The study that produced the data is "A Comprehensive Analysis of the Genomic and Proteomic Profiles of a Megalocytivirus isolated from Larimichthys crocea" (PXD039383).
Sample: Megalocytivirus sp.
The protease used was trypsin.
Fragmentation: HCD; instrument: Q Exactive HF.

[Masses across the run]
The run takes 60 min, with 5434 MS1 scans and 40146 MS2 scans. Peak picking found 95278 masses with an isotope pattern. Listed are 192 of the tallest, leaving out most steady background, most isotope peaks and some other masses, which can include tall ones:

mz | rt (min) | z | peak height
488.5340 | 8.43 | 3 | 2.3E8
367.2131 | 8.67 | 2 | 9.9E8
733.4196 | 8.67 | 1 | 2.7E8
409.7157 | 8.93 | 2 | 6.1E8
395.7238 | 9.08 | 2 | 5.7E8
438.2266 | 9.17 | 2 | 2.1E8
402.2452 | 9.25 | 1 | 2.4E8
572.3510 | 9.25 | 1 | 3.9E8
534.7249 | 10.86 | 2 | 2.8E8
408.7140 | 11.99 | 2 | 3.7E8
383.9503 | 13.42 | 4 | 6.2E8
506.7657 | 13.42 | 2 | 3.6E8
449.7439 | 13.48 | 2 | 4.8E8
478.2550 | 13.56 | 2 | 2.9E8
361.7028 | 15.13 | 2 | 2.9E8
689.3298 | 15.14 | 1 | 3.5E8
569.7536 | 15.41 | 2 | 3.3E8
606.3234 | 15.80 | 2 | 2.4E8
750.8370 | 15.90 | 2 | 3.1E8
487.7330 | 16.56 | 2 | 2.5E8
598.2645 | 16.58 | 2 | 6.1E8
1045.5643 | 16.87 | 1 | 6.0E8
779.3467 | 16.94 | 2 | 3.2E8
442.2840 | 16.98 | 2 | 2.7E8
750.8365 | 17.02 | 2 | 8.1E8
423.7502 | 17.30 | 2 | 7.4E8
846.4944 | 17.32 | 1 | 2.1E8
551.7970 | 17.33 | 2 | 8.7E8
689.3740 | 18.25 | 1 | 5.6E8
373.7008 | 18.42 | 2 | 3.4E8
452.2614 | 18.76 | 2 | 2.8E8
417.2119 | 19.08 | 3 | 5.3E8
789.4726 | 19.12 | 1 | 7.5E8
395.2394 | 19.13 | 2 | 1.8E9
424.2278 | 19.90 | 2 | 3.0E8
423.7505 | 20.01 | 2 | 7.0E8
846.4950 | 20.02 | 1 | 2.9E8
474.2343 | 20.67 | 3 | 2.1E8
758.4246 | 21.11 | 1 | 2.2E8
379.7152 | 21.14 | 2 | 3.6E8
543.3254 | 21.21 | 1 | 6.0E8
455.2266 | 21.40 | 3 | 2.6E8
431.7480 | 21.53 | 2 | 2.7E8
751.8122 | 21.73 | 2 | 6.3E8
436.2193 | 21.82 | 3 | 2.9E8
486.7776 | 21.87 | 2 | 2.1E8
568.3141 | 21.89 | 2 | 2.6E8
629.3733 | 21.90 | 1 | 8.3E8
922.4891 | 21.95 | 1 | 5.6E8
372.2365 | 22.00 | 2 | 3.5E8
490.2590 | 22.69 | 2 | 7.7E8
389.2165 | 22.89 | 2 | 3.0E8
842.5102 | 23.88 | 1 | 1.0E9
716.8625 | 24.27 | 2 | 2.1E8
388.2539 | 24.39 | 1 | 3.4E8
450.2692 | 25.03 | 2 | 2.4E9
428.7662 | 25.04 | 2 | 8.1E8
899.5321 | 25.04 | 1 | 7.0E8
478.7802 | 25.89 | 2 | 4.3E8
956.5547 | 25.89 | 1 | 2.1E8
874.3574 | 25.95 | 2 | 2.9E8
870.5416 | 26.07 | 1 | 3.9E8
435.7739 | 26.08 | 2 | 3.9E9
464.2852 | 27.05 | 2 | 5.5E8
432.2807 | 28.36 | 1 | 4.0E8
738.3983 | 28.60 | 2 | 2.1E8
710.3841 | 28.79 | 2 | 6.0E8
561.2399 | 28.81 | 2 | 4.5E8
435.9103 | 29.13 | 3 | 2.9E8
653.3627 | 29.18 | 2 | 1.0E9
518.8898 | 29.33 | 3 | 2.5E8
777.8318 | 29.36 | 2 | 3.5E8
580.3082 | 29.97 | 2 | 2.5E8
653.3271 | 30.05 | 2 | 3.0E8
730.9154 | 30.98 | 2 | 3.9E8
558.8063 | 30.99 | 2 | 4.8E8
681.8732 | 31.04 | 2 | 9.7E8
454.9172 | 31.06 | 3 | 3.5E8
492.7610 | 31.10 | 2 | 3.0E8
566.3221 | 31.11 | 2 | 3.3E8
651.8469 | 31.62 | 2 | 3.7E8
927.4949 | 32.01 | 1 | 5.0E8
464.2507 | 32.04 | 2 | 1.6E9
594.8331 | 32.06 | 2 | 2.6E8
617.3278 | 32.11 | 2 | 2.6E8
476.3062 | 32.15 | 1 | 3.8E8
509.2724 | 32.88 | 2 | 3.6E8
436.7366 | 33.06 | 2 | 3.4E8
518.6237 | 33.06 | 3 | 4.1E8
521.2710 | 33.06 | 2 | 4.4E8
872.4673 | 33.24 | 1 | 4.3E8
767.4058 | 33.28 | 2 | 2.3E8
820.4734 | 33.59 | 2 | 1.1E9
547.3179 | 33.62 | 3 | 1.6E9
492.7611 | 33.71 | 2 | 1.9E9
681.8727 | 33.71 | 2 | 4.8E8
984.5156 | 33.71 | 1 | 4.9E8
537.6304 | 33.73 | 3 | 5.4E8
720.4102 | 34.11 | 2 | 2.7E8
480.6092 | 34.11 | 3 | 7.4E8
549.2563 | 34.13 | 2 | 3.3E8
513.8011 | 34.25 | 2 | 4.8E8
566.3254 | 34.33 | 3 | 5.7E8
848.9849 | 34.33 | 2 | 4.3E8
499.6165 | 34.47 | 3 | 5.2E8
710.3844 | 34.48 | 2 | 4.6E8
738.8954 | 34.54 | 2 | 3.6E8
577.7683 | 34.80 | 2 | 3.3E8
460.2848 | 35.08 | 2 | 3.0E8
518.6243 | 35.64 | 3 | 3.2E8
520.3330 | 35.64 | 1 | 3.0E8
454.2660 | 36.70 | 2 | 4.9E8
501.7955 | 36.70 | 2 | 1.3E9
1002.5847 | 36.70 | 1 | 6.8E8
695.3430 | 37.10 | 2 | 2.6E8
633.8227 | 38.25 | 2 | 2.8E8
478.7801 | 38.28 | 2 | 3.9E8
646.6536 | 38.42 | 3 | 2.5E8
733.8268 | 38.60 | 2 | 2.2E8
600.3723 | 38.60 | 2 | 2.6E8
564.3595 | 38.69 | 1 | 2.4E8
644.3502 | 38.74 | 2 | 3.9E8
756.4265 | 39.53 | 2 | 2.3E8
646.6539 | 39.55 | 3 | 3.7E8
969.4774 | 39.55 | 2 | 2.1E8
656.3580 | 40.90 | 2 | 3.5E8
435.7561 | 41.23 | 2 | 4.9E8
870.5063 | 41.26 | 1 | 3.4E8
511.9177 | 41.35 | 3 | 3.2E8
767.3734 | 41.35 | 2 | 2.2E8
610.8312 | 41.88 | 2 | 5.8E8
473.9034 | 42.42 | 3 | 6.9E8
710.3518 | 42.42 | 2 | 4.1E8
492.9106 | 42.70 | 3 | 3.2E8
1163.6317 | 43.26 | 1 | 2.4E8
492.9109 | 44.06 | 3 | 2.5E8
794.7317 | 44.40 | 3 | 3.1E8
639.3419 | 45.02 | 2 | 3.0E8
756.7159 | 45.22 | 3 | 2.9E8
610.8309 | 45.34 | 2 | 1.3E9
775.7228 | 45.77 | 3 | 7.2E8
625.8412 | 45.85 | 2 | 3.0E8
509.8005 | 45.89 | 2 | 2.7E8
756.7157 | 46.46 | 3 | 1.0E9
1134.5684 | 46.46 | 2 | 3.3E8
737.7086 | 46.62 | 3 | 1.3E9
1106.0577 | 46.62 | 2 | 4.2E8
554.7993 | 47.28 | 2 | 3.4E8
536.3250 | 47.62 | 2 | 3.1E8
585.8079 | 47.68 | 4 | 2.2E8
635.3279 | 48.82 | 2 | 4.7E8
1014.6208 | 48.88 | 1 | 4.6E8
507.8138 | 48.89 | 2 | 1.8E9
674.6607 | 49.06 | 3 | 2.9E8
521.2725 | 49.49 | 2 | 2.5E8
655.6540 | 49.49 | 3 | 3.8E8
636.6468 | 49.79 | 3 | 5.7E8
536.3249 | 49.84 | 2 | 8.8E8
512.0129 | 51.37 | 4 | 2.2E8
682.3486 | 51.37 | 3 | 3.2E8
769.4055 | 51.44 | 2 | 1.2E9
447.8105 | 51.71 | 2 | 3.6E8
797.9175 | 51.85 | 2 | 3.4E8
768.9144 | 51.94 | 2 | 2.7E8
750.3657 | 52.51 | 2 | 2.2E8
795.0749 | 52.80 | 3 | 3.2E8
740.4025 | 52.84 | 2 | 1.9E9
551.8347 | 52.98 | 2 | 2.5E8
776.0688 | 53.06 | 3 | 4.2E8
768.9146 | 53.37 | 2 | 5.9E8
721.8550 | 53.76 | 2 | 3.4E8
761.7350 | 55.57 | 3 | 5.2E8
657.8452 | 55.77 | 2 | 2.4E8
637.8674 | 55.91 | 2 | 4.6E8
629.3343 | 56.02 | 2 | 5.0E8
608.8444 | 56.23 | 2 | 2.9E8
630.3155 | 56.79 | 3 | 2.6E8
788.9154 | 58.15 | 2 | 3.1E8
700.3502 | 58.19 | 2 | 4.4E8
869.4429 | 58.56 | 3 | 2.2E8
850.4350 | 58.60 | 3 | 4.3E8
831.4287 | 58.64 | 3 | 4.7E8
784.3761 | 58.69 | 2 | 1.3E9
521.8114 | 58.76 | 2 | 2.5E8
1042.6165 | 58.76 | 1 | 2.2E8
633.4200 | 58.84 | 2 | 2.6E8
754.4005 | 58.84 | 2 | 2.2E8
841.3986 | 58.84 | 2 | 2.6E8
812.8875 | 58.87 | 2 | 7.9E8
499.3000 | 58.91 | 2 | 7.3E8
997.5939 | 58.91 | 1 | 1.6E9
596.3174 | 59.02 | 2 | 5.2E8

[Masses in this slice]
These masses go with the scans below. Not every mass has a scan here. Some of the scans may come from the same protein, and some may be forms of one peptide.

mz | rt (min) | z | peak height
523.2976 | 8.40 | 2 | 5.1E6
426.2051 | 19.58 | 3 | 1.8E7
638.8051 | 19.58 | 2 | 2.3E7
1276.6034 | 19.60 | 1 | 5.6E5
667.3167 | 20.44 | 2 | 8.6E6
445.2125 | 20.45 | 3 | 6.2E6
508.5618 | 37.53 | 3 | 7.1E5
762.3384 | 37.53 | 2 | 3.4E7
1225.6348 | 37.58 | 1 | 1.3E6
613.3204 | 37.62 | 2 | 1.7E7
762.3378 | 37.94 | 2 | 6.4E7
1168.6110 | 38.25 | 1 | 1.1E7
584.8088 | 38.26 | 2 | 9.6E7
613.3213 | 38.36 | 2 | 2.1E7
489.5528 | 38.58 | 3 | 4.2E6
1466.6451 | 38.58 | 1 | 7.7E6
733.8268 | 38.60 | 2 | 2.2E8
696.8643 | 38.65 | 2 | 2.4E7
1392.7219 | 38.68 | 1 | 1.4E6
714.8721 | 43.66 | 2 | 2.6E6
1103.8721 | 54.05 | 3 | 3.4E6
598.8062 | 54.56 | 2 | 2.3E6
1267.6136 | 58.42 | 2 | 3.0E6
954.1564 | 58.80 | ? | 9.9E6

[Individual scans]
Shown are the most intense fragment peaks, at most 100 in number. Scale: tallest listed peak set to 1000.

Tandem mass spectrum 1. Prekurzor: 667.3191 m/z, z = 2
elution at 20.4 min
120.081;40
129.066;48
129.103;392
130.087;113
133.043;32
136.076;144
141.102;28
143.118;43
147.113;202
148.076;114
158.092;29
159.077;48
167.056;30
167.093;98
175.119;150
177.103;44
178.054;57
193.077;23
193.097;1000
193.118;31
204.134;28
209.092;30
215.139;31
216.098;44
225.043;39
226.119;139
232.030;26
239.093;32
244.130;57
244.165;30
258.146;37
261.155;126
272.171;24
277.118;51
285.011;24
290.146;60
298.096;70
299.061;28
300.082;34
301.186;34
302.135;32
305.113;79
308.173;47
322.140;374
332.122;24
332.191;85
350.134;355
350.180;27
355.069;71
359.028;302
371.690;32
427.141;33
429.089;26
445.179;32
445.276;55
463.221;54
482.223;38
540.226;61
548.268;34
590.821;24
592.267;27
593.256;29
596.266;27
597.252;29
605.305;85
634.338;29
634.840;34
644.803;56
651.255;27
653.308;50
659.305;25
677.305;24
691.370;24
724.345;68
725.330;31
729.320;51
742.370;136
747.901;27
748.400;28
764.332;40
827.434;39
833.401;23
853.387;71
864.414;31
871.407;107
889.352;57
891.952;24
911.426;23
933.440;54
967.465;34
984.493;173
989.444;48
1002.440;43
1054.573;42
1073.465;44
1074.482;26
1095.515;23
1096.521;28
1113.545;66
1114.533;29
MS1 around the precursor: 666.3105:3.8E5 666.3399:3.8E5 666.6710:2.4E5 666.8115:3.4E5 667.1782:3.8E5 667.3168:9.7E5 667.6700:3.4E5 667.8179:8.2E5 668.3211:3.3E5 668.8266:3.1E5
Assigned peaks:
  129.103 y1-H2O
  130.087 y1-NH3
  133.043 imm. C(cam)
  136.076 imm. Y
  147.113 y1
  193.097 a1
  244.130 y2-NH3
  261.155 y2
  298.096 int HC[+57.0215]
  322.140 a2
  332.122 b2-H2O
  332.191 y3
  350.134 b2
  371.690 y6++
  427.141 int EHC[+57.0215]
  445.179 b6++
  445.276 y4
  463.221 b3
  540.226 int IEHC[+57.0215]
  548.268 y9-H2O++
  592.267 b4
  605.305 y5
  725.330 y6-NH3
  729.320 b5
  742.370 y6
  853.387 y7-H2O
  871.407 y7
  889.352 b6
  967.465 y8-NH3
  984.493 y8
  1002.440 b7
  1073.465 b8
  1095.515 y9-H2O
  1096.521 y9-NH3
  1113.545 y9
Putative peptide: [+57.0215]-YEIEHC[+57.0215]LANK - 85% / something unlisted - 15%

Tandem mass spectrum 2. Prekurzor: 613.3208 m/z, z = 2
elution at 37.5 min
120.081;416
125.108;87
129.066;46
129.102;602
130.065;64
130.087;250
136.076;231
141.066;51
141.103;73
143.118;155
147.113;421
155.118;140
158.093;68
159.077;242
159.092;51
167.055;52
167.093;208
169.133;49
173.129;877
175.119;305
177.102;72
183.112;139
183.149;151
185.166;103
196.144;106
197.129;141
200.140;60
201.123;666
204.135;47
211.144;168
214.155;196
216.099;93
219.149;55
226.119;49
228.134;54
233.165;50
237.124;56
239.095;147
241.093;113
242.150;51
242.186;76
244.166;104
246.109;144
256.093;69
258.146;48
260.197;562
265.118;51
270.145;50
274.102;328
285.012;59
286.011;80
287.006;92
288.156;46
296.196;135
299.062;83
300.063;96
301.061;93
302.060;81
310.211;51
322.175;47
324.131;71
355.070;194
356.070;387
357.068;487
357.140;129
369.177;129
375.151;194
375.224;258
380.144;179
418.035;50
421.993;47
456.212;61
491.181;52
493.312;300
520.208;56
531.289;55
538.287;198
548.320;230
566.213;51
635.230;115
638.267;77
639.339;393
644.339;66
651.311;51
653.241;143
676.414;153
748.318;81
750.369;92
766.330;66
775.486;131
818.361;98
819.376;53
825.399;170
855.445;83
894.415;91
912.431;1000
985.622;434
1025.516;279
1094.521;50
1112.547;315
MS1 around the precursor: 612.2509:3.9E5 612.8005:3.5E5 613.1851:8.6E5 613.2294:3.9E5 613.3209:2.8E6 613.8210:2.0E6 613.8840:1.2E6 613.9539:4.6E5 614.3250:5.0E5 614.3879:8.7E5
Assigned peaks:
  129.102 y1-H2O
  130.087 y1-NH3
  136.076 imm. Y
  147.113 y1
  173.129 a2
  183.112 b2-H2O
  201.123 b2
  242.186 y2-H2O
  260.197 y2
  270.145 int SIS-H2O
  288.156 int SIS
  296.196 b3-H2O
  357.140 int SE[+57.0215]T-H2O
  375.151 int SE[+57.0215]T
  375.224 y3
  380.144 int TYD
  538.287 y4
  566.213 int E[+57.0215]TYD
  639.339 y5
  825.399 y6
  894.415 y7-H2O
  912.431 y7
  1025.516 y8
  1112.547 y9
Putative peptide: LSISE[+57.0215]TYDLK - 90%

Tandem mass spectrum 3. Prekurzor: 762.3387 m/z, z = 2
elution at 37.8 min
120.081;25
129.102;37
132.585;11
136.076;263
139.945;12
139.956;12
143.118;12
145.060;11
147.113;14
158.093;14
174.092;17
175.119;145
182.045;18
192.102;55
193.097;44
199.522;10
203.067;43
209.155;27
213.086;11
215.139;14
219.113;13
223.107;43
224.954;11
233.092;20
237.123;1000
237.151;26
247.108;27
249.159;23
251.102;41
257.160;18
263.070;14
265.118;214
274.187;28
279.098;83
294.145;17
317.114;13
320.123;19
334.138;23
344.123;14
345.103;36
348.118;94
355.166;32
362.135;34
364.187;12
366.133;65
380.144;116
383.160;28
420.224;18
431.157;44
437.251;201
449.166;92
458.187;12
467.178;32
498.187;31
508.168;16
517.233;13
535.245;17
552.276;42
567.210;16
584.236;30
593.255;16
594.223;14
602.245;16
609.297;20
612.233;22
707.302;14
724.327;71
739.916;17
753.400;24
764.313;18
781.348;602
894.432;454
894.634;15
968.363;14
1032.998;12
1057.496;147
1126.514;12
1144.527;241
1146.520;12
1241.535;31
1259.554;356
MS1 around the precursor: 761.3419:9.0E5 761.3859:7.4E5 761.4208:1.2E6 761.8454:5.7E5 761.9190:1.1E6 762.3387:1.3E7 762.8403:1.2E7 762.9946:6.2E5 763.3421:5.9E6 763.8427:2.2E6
Assigned peaks:
  136.076 imm. Y
  158.093 y1-NH3
  175.119 y1
  203.067 int DS
  223.107 int SY-CO
  233.092 int SY-H2O
  237.123 a2
  247.108 b2-H2O
  251.102 int SY
  257.160 y2-NH3
  265.118 b2
  274.187 y2
  279.098 int YD
  345.103 int GD[+57.0215]D
  348.118 int YDS-H2O
  362.135 b3-H2O
  364.187 int SYL
  366.133 int YDS
  380.144 b3
  420.224 y3-NH3
  437.251 y3
  449.166 b4-H2O
  458.187 int LGD[+57.0215]D
  467.178 b4
  508.168 int GD[+57.0215]DY
  535.245 y4-NH3
  552.276 y4
  612.233 b5-H2O
  707.302 y5-NH3
  724.327 y5
  781.348 y6
  894.432 y7
  1057.496 y8
  1126.514 y9-H2O
  1144.527 y9
  1241.535 y10-H2O
  1259.554 y10
Putative peptide: TYDSYLGD[+57.0215]DYVR - 65% / TYDSYLGDD[+57.0215]YVR - 10% / something unlisted - 25%

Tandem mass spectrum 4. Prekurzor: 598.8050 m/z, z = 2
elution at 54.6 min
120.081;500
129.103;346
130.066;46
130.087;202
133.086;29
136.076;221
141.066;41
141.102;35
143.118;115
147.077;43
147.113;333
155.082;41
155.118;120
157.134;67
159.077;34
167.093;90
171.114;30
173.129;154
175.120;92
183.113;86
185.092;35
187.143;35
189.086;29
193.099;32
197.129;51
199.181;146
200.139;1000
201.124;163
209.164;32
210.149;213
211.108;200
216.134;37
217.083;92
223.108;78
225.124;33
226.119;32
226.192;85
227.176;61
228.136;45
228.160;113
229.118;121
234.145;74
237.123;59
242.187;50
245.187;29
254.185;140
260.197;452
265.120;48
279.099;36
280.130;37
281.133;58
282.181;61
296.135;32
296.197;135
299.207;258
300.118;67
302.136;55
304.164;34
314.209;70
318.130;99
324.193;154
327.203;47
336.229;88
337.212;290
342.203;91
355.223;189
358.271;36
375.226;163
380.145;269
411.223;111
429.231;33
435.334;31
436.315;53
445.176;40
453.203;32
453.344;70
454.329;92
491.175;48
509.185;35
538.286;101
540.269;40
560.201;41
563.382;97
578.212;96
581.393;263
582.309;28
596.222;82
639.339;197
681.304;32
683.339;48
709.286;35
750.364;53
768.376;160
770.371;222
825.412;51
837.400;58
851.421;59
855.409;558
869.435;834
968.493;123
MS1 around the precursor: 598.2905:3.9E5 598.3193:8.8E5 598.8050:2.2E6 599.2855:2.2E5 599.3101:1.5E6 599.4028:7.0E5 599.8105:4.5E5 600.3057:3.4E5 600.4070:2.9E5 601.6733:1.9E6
Against scan 2, this peptide measures about 29.03 Da lighter. The peaks in common include that scan's y1, y2, y3, y4 and y5.
Assigned peaks:
  129.103 y1-H2O
  130.087 y1-NH3
  136.076 imm. Y
  147.113 y1
  201.124 a2
  211.108 b2-H2O
  229.118 b2
  242.187 y2-H2O
  260.197 y2
  300.118 int SET-H2O
  314.209 a3
  318.130 int SET
  324.193 b3-H2O
  342.203 b3
  375.226 y3
  380.145 int TYD
  411.223 b4-H2O
  429.231 b4
  509.185 int ETYD
  538.286 y4
  540.269 b5-H2O
  639.339 y5
  750.364 y6-H2O
  768.376 y6
  837.400 y7-H2O
  855.409 y7
  968.493 y8
Putative peptide: [+27.9949]-LSISETYDLK - 90%

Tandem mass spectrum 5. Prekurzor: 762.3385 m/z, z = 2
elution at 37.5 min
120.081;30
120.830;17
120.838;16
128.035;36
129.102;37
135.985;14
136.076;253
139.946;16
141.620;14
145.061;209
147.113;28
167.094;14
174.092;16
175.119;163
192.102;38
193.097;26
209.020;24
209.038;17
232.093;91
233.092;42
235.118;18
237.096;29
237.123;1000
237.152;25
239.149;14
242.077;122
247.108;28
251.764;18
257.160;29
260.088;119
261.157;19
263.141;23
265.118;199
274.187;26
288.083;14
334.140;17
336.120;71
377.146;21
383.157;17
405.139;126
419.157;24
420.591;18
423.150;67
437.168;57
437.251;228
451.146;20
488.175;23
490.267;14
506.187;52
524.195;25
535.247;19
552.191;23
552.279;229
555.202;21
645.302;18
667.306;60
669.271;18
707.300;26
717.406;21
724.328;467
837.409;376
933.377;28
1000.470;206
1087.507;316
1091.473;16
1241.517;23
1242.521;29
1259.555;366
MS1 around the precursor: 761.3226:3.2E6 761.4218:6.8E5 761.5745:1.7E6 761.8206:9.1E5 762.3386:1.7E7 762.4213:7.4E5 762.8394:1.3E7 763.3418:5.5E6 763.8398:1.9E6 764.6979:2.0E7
Assigned peaks:
  136.076 imm. Y
  175.119 y1
  232.093 int D[+57.0215]S-CO
  237.123 a2
  242.077 int D[+57.0215]S-H2O
  247.108 b2-H2O
  257.160 y2-NH3
  260.088 int D[+57.0215]S
  263.141 int YV
  265.118 b2
  274.187 y2
  288.083 int GDD
  336.120 int YD[+57.0215]
  405.139 int YD[+57.0215]S-H2O
  419.157 b3-H2O
  423.150 int YD[+57.0215]S
  437.168 b3
  437.251 y3
  451.146 int GDDY
  506.187 b4-H2O
  524.195 b4
  535.247 y4-NH3
  552.279 y4
  667.306 y5
  707.300 y6-NH3
  724.328 y6
  837.409 y7
  1000.470 y8
  1087.507 y9
  1242.521 y10-NH3
  1259.555 y10
Putative peptide: TYD[+57.0215]SYLGDDYVR - 90%

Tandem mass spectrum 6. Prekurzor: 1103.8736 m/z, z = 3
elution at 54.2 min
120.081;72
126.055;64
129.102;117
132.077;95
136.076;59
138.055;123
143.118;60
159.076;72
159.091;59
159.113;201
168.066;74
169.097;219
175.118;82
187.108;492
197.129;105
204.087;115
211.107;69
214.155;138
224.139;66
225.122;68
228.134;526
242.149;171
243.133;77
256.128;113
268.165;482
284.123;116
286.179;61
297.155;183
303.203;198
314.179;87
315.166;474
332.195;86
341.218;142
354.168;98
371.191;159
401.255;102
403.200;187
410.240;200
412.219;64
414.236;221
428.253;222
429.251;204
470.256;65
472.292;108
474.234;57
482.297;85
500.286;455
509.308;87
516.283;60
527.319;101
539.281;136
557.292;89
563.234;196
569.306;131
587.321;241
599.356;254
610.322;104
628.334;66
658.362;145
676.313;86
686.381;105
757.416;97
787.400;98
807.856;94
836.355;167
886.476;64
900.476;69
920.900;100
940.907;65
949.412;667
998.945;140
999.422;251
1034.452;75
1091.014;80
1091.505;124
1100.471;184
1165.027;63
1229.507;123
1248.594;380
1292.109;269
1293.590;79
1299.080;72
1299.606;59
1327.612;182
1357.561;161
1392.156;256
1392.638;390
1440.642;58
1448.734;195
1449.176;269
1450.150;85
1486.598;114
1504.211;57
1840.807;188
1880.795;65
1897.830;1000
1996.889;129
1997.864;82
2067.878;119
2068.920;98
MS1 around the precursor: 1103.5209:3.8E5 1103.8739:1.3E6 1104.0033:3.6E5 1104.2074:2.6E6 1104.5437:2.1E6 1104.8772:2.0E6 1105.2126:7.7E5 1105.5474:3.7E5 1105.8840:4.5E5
Assigned peaks:
  120.081 imm. F
  136.076 imm. Y
  159.076 int AS
  159.113 a2
  169.097 b2-H2O
  175.118 y1
  187.108 b2
  197.129 int VP
  214.155 int QL-CO
  225.122 int LE-H2O
  228.134 int VQ
  242.149 int QL
  243.133 int LE
  256.128 int ASP
  268.165 b3-H2O
  284.123 int PE[+57.0215]
  286.179 b3
  297.155 int E[+57.0215]K-H2O
  315.166 int E[+57.0215]K
  332.195 int AFL
  341.218 int VQL
  371.191 int QLE
  403.200 y4
  412.219 int PE[+57.0215]K
  414.236 b4
  428.253 int SVQL
  429.251 int PAFL
  500.286 int PAFLA
  509.308 b5-H2O
  527.319 b5
  563.234 y5
  599.356 int PAFLAV
  676.313 y6
  807.856 y13++
  836.355 y7
  940.907 y15-NH3++
  949.412 y15++
  998.945 y16++
  999.422 y8
  1034.452 y17++
  1091.014 y18++
  1100.471 y9
  1229.507 y10
  1248.594 y21++
  1292.109 y22++
  1327.612 y23++
  1357.561 y11
  1392.156 y24++
  1486.598 y12
  1504.211 y26-NH3++
  1880.795 y15-NH3
  1897.830 y15
  1996.889 y16
Putative peptide: VSVQLEASPAFLAVPE[+57.0215]KEQETYC[+57.0215]IC[+57.0215]GNGR - 70% / something unlisted - 30%

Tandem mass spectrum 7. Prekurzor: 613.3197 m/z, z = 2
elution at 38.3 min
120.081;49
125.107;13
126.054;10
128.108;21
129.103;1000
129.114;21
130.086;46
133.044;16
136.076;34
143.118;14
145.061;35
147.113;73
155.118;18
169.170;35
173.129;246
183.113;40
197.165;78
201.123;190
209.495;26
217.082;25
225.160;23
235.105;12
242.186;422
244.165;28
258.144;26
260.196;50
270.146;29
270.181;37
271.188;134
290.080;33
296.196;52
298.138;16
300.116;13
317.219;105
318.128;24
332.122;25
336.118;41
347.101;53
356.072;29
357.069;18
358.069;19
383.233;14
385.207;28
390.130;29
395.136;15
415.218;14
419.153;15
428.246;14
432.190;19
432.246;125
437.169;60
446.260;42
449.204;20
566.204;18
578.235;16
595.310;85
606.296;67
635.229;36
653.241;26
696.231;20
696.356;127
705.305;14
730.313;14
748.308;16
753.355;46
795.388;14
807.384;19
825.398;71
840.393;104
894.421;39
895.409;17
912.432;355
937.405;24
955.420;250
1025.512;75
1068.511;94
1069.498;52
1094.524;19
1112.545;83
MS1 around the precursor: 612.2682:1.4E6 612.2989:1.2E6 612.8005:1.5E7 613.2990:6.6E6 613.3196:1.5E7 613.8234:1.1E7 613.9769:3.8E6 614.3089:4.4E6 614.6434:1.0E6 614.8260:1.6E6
Same precursor as scan 2. A modification may sit on another residue here, which would move the fragments between the two sites. Recurring here: that scan's b2, y1, y2, y6, y7, y8 and y9.
Assigned peaks:
  129.103 y1-H2O
  130.086 y1-NH3
  136.076 imm. Y
  147.113 y1
  173.129 a2
  183.113 b2-H2O
  201.123 b2
  242.186 y2-H2O
  260.196 y2
  296.196 b3-H2O
  300.116 int SET-H2O
  318.128 int SET
  383.233 b4-H2O
  415.218 y3-NH3
  419.153 int TYD[+57.0215]-H2O
  432.246 y3
  437.169 int TYD[+57.0215]
  449.204 int YD[+57.0215]L
  595.310 y4
  696.356 y5
  807.384 y6-H2O
  825.398 y6
  894.421 y7-H2O
  895.409 y7-NH3
  912.432 y7
  1025.512 y8
  1094.524 y9-H2O
  1112.545 y9
Putative peptide: LSISETYD[+57.0215]LK - 75% / something unlisted - 25%

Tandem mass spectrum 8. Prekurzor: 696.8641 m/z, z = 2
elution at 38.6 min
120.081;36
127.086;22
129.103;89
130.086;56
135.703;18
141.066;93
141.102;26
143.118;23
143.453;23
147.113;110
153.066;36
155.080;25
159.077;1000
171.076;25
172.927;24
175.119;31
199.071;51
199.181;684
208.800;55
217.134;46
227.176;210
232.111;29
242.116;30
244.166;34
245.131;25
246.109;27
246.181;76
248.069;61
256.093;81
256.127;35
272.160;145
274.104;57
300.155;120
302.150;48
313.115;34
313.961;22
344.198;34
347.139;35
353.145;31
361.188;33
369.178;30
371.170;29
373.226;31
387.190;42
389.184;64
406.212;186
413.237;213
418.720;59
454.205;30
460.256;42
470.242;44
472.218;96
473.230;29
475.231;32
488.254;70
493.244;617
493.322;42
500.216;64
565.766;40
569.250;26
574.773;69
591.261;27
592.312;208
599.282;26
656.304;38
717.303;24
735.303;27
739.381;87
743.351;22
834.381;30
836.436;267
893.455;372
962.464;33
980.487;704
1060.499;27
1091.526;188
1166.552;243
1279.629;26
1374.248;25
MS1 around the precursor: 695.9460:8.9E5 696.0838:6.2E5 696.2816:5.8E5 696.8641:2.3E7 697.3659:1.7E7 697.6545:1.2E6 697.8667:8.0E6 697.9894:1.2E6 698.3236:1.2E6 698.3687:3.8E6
Assigned peaks:
  120.081 imm. F
  127.086 int GP-CO
  129.103 y1-H2O
  130.086 y1-NH3
  147.113 y1
  155.080 int GP
  199.181 a2
  217.134 int PF-CO
  227.176 b2
  245.131 int PF
  246.109 int E[+57.0215]S-CO
  246.181 y2
  248.069 int SC[+57.0215]
  256.093 int E[+57.0215]S-H2O
  272.160 int LE[+57.0215]-CO
  274.104 int E[+57.0215]S
  300.155 int LE[+57.0215]
  302.150 int GPF
  344.198 int PFV
  347.139 int VSC[+57.0215]
  361.188 y6-H2O++
  369.178 int LE[+57.0215]S-H2O
  387.190 int LE[+57.0215]S
  389.184 y3-NH3
  406.212 y3
  413.237 b3
  418.720 y7++
  475.231 y4-H2O
  493.244 y4
  574.773 y10-H2O++
  591.261 int PFVSC[+57.0215]
  592.312 y5
  739.381 y6
  836.436 y7
  893.455 y8
  980.487 y9
  1166.552 y10
  1279.629 y11
Putative peptide: ILE[+57.0215]SGPFVSC[+57.0215]VK - 90%

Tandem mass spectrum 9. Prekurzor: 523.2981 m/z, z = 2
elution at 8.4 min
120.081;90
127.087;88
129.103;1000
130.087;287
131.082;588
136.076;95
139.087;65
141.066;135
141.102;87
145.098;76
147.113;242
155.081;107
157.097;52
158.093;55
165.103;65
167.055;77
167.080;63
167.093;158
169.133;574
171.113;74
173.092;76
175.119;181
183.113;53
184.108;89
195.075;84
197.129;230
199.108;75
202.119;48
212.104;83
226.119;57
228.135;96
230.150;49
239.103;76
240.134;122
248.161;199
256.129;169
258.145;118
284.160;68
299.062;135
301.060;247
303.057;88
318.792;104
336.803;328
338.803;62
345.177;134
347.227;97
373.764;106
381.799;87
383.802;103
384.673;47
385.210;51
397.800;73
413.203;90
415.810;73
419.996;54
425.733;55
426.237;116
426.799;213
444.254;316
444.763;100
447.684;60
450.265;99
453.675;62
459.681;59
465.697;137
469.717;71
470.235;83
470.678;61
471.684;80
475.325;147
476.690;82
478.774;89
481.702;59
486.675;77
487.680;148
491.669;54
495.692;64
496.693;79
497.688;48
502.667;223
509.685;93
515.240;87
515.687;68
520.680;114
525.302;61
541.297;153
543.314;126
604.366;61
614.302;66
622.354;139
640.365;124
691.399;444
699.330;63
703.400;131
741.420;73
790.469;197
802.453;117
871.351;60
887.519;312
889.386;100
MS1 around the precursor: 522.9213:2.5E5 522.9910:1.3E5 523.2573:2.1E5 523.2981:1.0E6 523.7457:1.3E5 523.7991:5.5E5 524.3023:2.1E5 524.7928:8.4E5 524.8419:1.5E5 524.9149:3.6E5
Assigned peaks:
  129.103 y1-H2O
  130.087 y1-NH3
  131.082 a1
  147.113 y1
  228.135 a2
  230.150 y2-H2O
  248.161 y2
  256.129 b2
  284.160 int PVS
  345.177 int SEK
  347.227 y3
  413.203 int PVSE
  475.325 y4
  541.297 int PVSEK
  604.366 y5
  640.365 int PVSEKV
  691.399 y6
  790.469 y7
  887.519 y8
Putative peptide: [+57.0215]-TPVSEKVTK - 80% / something unlisted - 20%

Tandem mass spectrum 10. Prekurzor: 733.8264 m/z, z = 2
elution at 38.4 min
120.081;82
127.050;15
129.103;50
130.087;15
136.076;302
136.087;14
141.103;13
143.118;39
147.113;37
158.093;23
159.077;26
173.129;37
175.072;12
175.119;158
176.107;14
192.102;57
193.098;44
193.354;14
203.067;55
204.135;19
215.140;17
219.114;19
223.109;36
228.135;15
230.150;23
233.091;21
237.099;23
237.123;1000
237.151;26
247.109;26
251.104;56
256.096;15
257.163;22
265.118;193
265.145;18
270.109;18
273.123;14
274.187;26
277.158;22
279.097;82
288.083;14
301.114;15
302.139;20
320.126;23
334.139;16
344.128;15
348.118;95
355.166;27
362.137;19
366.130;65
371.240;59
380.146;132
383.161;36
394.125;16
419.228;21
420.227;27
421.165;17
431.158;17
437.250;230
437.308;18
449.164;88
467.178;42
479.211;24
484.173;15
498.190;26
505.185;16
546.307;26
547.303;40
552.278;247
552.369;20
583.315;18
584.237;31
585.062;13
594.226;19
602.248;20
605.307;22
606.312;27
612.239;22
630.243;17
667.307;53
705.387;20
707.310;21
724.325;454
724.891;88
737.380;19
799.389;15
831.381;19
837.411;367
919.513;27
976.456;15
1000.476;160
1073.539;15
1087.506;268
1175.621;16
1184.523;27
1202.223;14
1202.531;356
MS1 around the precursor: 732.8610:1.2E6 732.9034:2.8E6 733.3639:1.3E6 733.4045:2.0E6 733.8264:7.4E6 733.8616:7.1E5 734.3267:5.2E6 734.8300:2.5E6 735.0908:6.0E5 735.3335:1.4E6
Against scan 5, the neutral mass is about 57.02 Da lighter. Shared peaks include that scan's y2, y3, y4, y5, y6, y7, y8 and y9. Moved by the same mass: that scan's b3 to 380.146, b4 to 467.178, y10 to 1202.531.
Assigned peaks:
  136.076 imm. Y
  158.093 y1-NH3
  175.072 int DS-CO
  175.119 y1
  203.067 int DS
  223.109 int SY-CO
  233.091 int SY-H2O
  237.123 a2
  247.109 b2-H2O
  251.104 int SY
  257.163 y2-NH3
  265.118 b2
  274.187 y2
  279.097 int YD
  288.083 int GDD
  348.118 int YDS-H2O
  362.137 b3-H2O
  366.130 int YDS
  380.146 b3
  394.125 int DDY
  420.227 y3-NH3
  437.250 y3
  449.164 b4-H2O
  467.178 b4
  479.211 int DSYL
  552.278 y4
  602.248 a5
  630.243 b5
  667.307 y5
  724.325 y6
  837.411 y7
  1000.476 y8
  1087.506 y9
  1184.523 y10-H2O
  1202.531 y10
Putative peptide: TYDSYLGDDYVR - 99%

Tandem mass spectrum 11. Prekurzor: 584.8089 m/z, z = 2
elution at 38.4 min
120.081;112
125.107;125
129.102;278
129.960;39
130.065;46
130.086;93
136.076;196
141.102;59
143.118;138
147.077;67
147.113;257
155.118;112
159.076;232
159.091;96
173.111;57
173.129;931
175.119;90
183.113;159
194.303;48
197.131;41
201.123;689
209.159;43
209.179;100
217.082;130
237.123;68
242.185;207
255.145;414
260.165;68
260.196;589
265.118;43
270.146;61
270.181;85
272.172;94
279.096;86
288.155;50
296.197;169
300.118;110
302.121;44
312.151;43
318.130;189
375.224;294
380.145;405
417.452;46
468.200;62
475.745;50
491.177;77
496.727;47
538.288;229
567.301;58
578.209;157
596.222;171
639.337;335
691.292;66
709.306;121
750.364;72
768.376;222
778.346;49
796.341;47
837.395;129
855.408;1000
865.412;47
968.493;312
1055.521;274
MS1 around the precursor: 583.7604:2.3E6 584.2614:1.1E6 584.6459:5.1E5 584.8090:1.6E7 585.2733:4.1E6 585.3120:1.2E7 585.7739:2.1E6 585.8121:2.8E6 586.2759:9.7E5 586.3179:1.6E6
Against scan 2, the neutral mass is about 57.02 Da lighter. Recurring here: that scan's b2, y1, y2, y3, y4 and y5. Moved by the same mass: scan 2's y6 to 768.376, y7 to 855.408, y8 to 968.493, y9 to 1055.521.
Assigned peaks:
  129.102 y1-H2O
  130.086 y1-NH3
  136.076 imm. Y
  147.113 y1
  173.129 a2
  183.113 b2-H2O
  201.123 b2
  217.082 int SE
  237.123 int TY-CO
  242.185 y2-H2O
  260.196 y2
  265.118 int TY
  270.146 int SIS-H2O
  279.096 int YD
  288.155 int SIS
  296.197 b3-H2O
  300.118 int SET-H2O
  318.130 int SET
  375.224 y3
  380.145 int TYD
  475.745 y8-H2O++
  538.288 y4
  639.337 y5
  750.364 y6-H2O
  768.376 y6
  837.395 y7-H2O
  855.408 y7
  968.493 y8
  1055.521 y9
Putative peptide: LSISETYDLK - 99%

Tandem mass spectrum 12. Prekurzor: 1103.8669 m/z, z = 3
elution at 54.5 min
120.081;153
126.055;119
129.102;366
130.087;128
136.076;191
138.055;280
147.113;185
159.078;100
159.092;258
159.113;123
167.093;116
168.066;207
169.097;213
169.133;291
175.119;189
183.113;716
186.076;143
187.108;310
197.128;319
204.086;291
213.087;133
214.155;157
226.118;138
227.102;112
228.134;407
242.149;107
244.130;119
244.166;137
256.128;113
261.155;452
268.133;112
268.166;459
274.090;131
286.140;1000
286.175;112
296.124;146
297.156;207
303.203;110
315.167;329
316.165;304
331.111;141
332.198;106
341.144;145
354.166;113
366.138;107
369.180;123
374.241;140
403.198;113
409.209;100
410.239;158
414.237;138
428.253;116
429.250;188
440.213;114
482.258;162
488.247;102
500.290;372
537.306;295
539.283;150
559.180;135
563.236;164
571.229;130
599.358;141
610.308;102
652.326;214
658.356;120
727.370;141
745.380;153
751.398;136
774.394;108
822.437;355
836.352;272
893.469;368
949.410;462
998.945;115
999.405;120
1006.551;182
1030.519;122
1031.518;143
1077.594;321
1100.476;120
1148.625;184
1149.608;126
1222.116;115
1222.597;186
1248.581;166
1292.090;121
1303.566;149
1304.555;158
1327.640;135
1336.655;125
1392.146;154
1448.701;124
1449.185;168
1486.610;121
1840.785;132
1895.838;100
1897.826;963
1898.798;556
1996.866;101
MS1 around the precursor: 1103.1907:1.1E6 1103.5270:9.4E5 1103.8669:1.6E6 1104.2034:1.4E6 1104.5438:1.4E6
Assigned peaks:
  120.081 imm. F
  136.076 imm. Y
  159.113 a2
  169.097 b2-H2O
  175.119 y1
  187.108 b2
  256.128 int ASP
  268.166 b3-H2O
  286.175 b3
  297.156 int SVQ-H2O
  315.167 int SVQ
  316.165 int PAF
  332.198 int AFL
  403.198 y4
  414.237 b4
  428.253 int SVQL
  429.250 int PAFL
  500.290 int PAFLA
  563.236 y5
  599.358 int PAFLAV
  836.352 y7
  893.469 b9-H2O
  949.410 y15++
  998.945 y16++
  999.405 y8
  1100.476 y9
  1248.581 y21++
  1292.090 y22++
  1327.640 y23++
  1392.146 y24++
  1448.701 y25++
  1486.610 y12
  1897.826 y15
  1996.866 y16
Putative peptide: VSVQLEASPAFLAVPE[+57.0215]KEQETYC[+57.0215]IC[+57.0215]GNGR - 50% / VSVQLEASPAFLAVPEK[+57.0215]EQETYC[+57.0215]IC[+57.0215]GNGR - 15% / something unlisted - 35%

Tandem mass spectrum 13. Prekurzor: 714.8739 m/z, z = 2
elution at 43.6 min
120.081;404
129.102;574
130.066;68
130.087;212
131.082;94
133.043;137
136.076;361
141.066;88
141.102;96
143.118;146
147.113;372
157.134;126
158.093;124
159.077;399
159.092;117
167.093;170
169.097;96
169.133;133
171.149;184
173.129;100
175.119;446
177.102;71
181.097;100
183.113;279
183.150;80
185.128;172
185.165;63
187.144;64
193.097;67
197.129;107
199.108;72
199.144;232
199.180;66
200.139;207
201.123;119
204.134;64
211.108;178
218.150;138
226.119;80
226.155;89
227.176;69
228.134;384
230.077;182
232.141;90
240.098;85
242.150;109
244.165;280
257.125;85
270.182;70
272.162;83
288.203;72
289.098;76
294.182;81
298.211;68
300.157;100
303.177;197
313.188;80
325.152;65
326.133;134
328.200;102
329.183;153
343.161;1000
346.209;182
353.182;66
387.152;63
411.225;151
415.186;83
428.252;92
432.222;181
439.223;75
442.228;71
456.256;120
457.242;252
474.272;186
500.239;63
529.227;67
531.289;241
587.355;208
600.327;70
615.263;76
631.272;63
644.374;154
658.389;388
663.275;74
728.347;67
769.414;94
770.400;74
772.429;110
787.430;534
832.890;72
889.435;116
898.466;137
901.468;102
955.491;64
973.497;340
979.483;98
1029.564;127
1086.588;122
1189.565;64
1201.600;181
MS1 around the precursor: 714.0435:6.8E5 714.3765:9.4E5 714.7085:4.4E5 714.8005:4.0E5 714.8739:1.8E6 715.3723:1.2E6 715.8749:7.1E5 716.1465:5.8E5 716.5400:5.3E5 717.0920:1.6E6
Assigned peaks:
  129.102 y1-H2O
  130.087 y1-NH3
  147.113 y1
  200.139 a2
  201.123 y2-NH3
  211.108 b2-NH3
  218.150 y2
  228.134 b2
  313.188 int ALQ
  325.152 b3-H2O
  326.133 b3-NH3
  328.200 y3-H2O
  329.183 y3-NH3
  343.161 b3
  346.209 y3
  387.152 int E[+57.0215]EA
  439.223 b4-NH3
  442.228 int EALQ
  456.256 y4-H2O
  457.242 y4-NH3
  474.272 y4
  500.239 int LE[+57.0215]EA
  529.227 int NDLE[+57.0215]
  587.355 y5
  658.389 y6
  769.414 y7-H2O
  770.400 y7-NH3
  787.430 y7
  973.497 y8
  1086.588 y9
  1201.600 y10
Putative peptide: LNDLE[+57.0215]EALQQAK - 90%

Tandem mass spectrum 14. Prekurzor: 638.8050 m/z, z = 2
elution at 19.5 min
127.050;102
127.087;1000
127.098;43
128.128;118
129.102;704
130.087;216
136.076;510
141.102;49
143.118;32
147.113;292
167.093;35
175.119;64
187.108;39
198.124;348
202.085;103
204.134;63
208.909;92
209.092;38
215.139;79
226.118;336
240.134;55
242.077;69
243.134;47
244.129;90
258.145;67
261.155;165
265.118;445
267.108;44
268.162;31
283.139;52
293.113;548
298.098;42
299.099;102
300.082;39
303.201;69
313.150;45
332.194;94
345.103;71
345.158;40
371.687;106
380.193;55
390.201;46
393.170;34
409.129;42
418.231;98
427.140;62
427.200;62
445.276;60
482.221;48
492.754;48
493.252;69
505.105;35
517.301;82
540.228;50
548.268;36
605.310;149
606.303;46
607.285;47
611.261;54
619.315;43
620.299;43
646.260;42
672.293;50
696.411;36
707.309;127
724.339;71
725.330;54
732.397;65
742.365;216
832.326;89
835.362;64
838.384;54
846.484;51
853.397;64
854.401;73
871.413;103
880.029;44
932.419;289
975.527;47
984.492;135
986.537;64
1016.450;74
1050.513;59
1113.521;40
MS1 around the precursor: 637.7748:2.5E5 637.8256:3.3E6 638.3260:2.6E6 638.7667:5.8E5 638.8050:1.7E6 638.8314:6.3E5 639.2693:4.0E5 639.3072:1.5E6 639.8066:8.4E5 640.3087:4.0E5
Against scan 1, this peptide measures about 57.03 Da lighter. Recurring here: that scan's y3, y4, y5, y6, y6++, y7, y8 and y9. Shifted by that mass: that scan's b2 to 293.113, b5 to 672.293, b6 to 832.326, b8 to 1016.450.
Assigned peaks:
  129.102 y1-H2O
  130.087 y1-NH3
  136.076 imm. Y
  147.113 y1
  244.129 y2-NH3
  261.155 y2
  265.118 a2
  293.113 b2
  332.194 y3
  345.158 int C[+57.0215]LA
  371.687 y6++
  380.193 int IEH
  409.129 int EHC[+57.0215]-H2O
  427.140 int EHC[+57.0215]
  427.200 y7-H2O++
  445.276 y4
  482.221 int HC[+57.0215]LA
  492.754 y8++
  548.268 y9-H2O++
  605.310 y5
  672.293 b5
  725.330 y6-NH3
  742.365 y6
  832.326 b6
  853.397 y7-H2O
  871.413 y7
  984.492 y8
  1016.450 b8
  1113.521 y9
Putative peptide: YEIEHC[+57.0215]LANK - 99%

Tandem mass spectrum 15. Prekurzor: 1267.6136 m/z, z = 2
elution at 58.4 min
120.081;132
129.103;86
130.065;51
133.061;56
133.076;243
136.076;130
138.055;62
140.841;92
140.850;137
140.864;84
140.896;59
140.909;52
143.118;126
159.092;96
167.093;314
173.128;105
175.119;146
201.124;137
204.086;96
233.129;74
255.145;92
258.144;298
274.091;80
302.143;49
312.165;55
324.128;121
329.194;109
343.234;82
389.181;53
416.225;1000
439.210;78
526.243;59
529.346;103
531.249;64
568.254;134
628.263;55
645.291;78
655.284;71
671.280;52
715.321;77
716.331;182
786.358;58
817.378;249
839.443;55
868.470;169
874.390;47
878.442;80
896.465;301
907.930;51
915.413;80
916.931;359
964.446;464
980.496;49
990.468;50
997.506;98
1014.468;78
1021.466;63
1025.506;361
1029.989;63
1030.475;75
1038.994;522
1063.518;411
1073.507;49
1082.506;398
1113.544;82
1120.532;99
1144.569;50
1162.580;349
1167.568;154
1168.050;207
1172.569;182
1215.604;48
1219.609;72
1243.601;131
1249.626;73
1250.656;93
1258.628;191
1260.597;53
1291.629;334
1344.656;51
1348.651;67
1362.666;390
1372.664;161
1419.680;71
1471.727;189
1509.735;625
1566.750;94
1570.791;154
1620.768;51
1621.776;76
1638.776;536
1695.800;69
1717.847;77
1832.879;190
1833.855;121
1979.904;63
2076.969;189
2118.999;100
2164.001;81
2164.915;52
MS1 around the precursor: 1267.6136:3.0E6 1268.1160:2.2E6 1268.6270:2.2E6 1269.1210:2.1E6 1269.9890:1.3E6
Assigned peaks:
  120.081 imm. F
  173.128 a2
  175.119 y1
  201.124 b2
  255.145 y2-NH3
  258.144 b3
  312.165 y3-NH3
  324.128 int H[+57.0215]E
  329.194 y3
  416.225 y4
  439.210 int PFH[+57.0215]
  526.243 int SPFH[+57.0215]
  531.249 y5
  568.254 int PFH[+57.0215]E
  628.263 y6-NH3
  645.291 y6
  715.321 int PFH[+57.0215]EF
  716.331 y7
  786.358 int PFH[+57.0215]EFA
  817.378 y8
  868.470 a8
  878.442 b8-H2O
  896.465 b8
  907.930 y16-H2O++
  916.931 y16++
  964.446 y9
  990.468 y17++
  997.506 a9
  1025.506 b9
  1029.989 y18-H2O++
  1030.475 y18-NH3++
  1038.994 y18++
  1063.518 y10
  1073.507 y19-H2O++
  1082.506 y19++
  1144.569 y11-H2O
  1162.580 y11
  1167.568 y21++
  1172.569 b10
  1215.604 y22-NH3++
  1243.601 b11
  1258.628 p-H2O++
  1291.629 y12
  1344.656 y13-H2O
  1362.666 y13
  1372.664 b12
  1471.727 b13
  1509.735 y14
  1570.791 b14
  1620.768 y15-H2O
  1621.776 y15-H2O isotope
  1638.776 y15
  1717.847 b15
  1832.879 y16
  1979.904 y17
  2076.969 y18
  2118.999 b19
  2164.001 y19
Putative peptide: SLGISPFH[+57.0215]EFAEVVFTANDSGPR - 40% / something unlisted - 60%

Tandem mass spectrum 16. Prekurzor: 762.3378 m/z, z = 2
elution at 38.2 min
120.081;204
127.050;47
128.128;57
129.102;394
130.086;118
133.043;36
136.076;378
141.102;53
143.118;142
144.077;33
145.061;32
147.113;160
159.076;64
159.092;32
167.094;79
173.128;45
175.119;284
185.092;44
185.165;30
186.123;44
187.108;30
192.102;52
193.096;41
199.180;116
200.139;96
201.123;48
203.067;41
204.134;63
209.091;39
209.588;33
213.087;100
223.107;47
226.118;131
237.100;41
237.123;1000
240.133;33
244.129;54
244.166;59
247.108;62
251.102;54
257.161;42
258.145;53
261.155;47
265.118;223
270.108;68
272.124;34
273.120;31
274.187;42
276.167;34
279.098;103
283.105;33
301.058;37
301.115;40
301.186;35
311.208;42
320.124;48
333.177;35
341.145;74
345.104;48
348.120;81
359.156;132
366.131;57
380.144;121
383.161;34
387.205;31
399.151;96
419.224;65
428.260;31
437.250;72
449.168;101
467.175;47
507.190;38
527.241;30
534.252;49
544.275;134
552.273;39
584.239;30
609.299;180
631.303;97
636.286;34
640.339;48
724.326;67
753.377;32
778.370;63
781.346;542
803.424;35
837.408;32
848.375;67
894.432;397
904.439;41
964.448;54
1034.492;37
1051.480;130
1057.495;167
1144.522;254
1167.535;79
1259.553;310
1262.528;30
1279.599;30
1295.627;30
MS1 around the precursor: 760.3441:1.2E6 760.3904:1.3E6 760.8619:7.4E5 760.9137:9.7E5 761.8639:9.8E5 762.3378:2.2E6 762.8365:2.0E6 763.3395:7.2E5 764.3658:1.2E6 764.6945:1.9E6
The same precursor as scan 5. A modification may sit on another residue here, which would move the fragments between the two sites. Recurring here: scan 5's b2, y1, y2, y3 and y10.
Assigned peaks:
  136.076 imm. Y
  175.119 y1
  203.067 int DS
  223.107 int SY-CO
  237.123 a2
  247.108 b2-H2O
  251.102 int SY
  257.161 y2-NH3
  265.118 b2
  274.187 y2
  279.098 int YD
  345.104 int GDD[+57.0215]
  348.120 int YDS-H2O
  366.131 int YDS
  380.144 b3
  437.250 y3
  449.168 b4-H2O
  467.175 b4
  609.299 y4
  724.326 y5
  781.346 y6
  894.432 y7
  1057.495 y8
  1144.522 y9
  1259.553 y10
Putative peptide: TYDSYLGDD[+57.0215]YVR - 70% / TYDSYLGD[+57.0215]DYVR - 5% / something unlisted - 25%

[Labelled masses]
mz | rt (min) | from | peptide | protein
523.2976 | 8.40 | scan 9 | [+57.0215]-TPVSEKVTK (uncertain) | -
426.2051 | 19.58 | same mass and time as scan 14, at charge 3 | YEIEHC[+57.0215]LANK | -
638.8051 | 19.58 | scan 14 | YEIEHC[+57.0215]LANK | -
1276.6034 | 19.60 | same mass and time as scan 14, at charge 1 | YEIEHC[+57.0215]LANK | -
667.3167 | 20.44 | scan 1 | [+57.0215]-YEIEHC[+57.0215]LANK | -
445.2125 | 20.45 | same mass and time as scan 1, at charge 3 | [+57.0215]-YEIEHC[+57.0215]LANK | -
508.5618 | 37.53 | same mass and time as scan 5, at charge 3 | TYD[+57.0215]SYLGDDYVR | -
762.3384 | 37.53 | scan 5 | TYD[+57.0215]SYLGDDYVR | -
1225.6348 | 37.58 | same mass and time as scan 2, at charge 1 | LSISE[+57.0215]TYDLK | -
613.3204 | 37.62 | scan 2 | LSISE[+57.0215]TYDLK | -
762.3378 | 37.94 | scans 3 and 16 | TYDSYLGDD[+57.0215]YVR (uncertain) | -
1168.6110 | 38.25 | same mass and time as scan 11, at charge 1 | LSISETYDLK | -
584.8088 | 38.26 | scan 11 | LSISETYDLK | -
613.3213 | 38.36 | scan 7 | LSISETYD[+57.0215]LK (uncertain) | -
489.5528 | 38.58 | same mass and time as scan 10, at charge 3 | TYDSYLGDDYVR | -
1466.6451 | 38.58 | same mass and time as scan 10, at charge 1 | TYDSYLGDDYVR | -
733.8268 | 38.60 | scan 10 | TYDSYLGDDYVR | -
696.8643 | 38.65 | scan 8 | ILE[+57.0215]SGPFVSC[+57.0215]VK | -
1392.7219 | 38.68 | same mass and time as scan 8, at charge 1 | ILE[+57.0215]SGPFVSC[+57.0215]VK | -
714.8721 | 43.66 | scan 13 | LNDLE[+57.0215]EALQQAK | KRT2 of Homo sapiens (or a close relative), a contaminant
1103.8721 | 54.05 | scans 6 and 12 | VSVQLEASPAFLAVPE[+57.0215]KEQETYC[+57.0215]IC[+57.0215]GNGR (uncertain) | -
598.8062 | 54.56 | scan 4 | [+27.9949]-LSISETYDLK | -
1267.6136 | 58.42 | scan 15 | SLGISPFH[+57.0215]EFAEVVFTANDSGPR (only a guess) | -
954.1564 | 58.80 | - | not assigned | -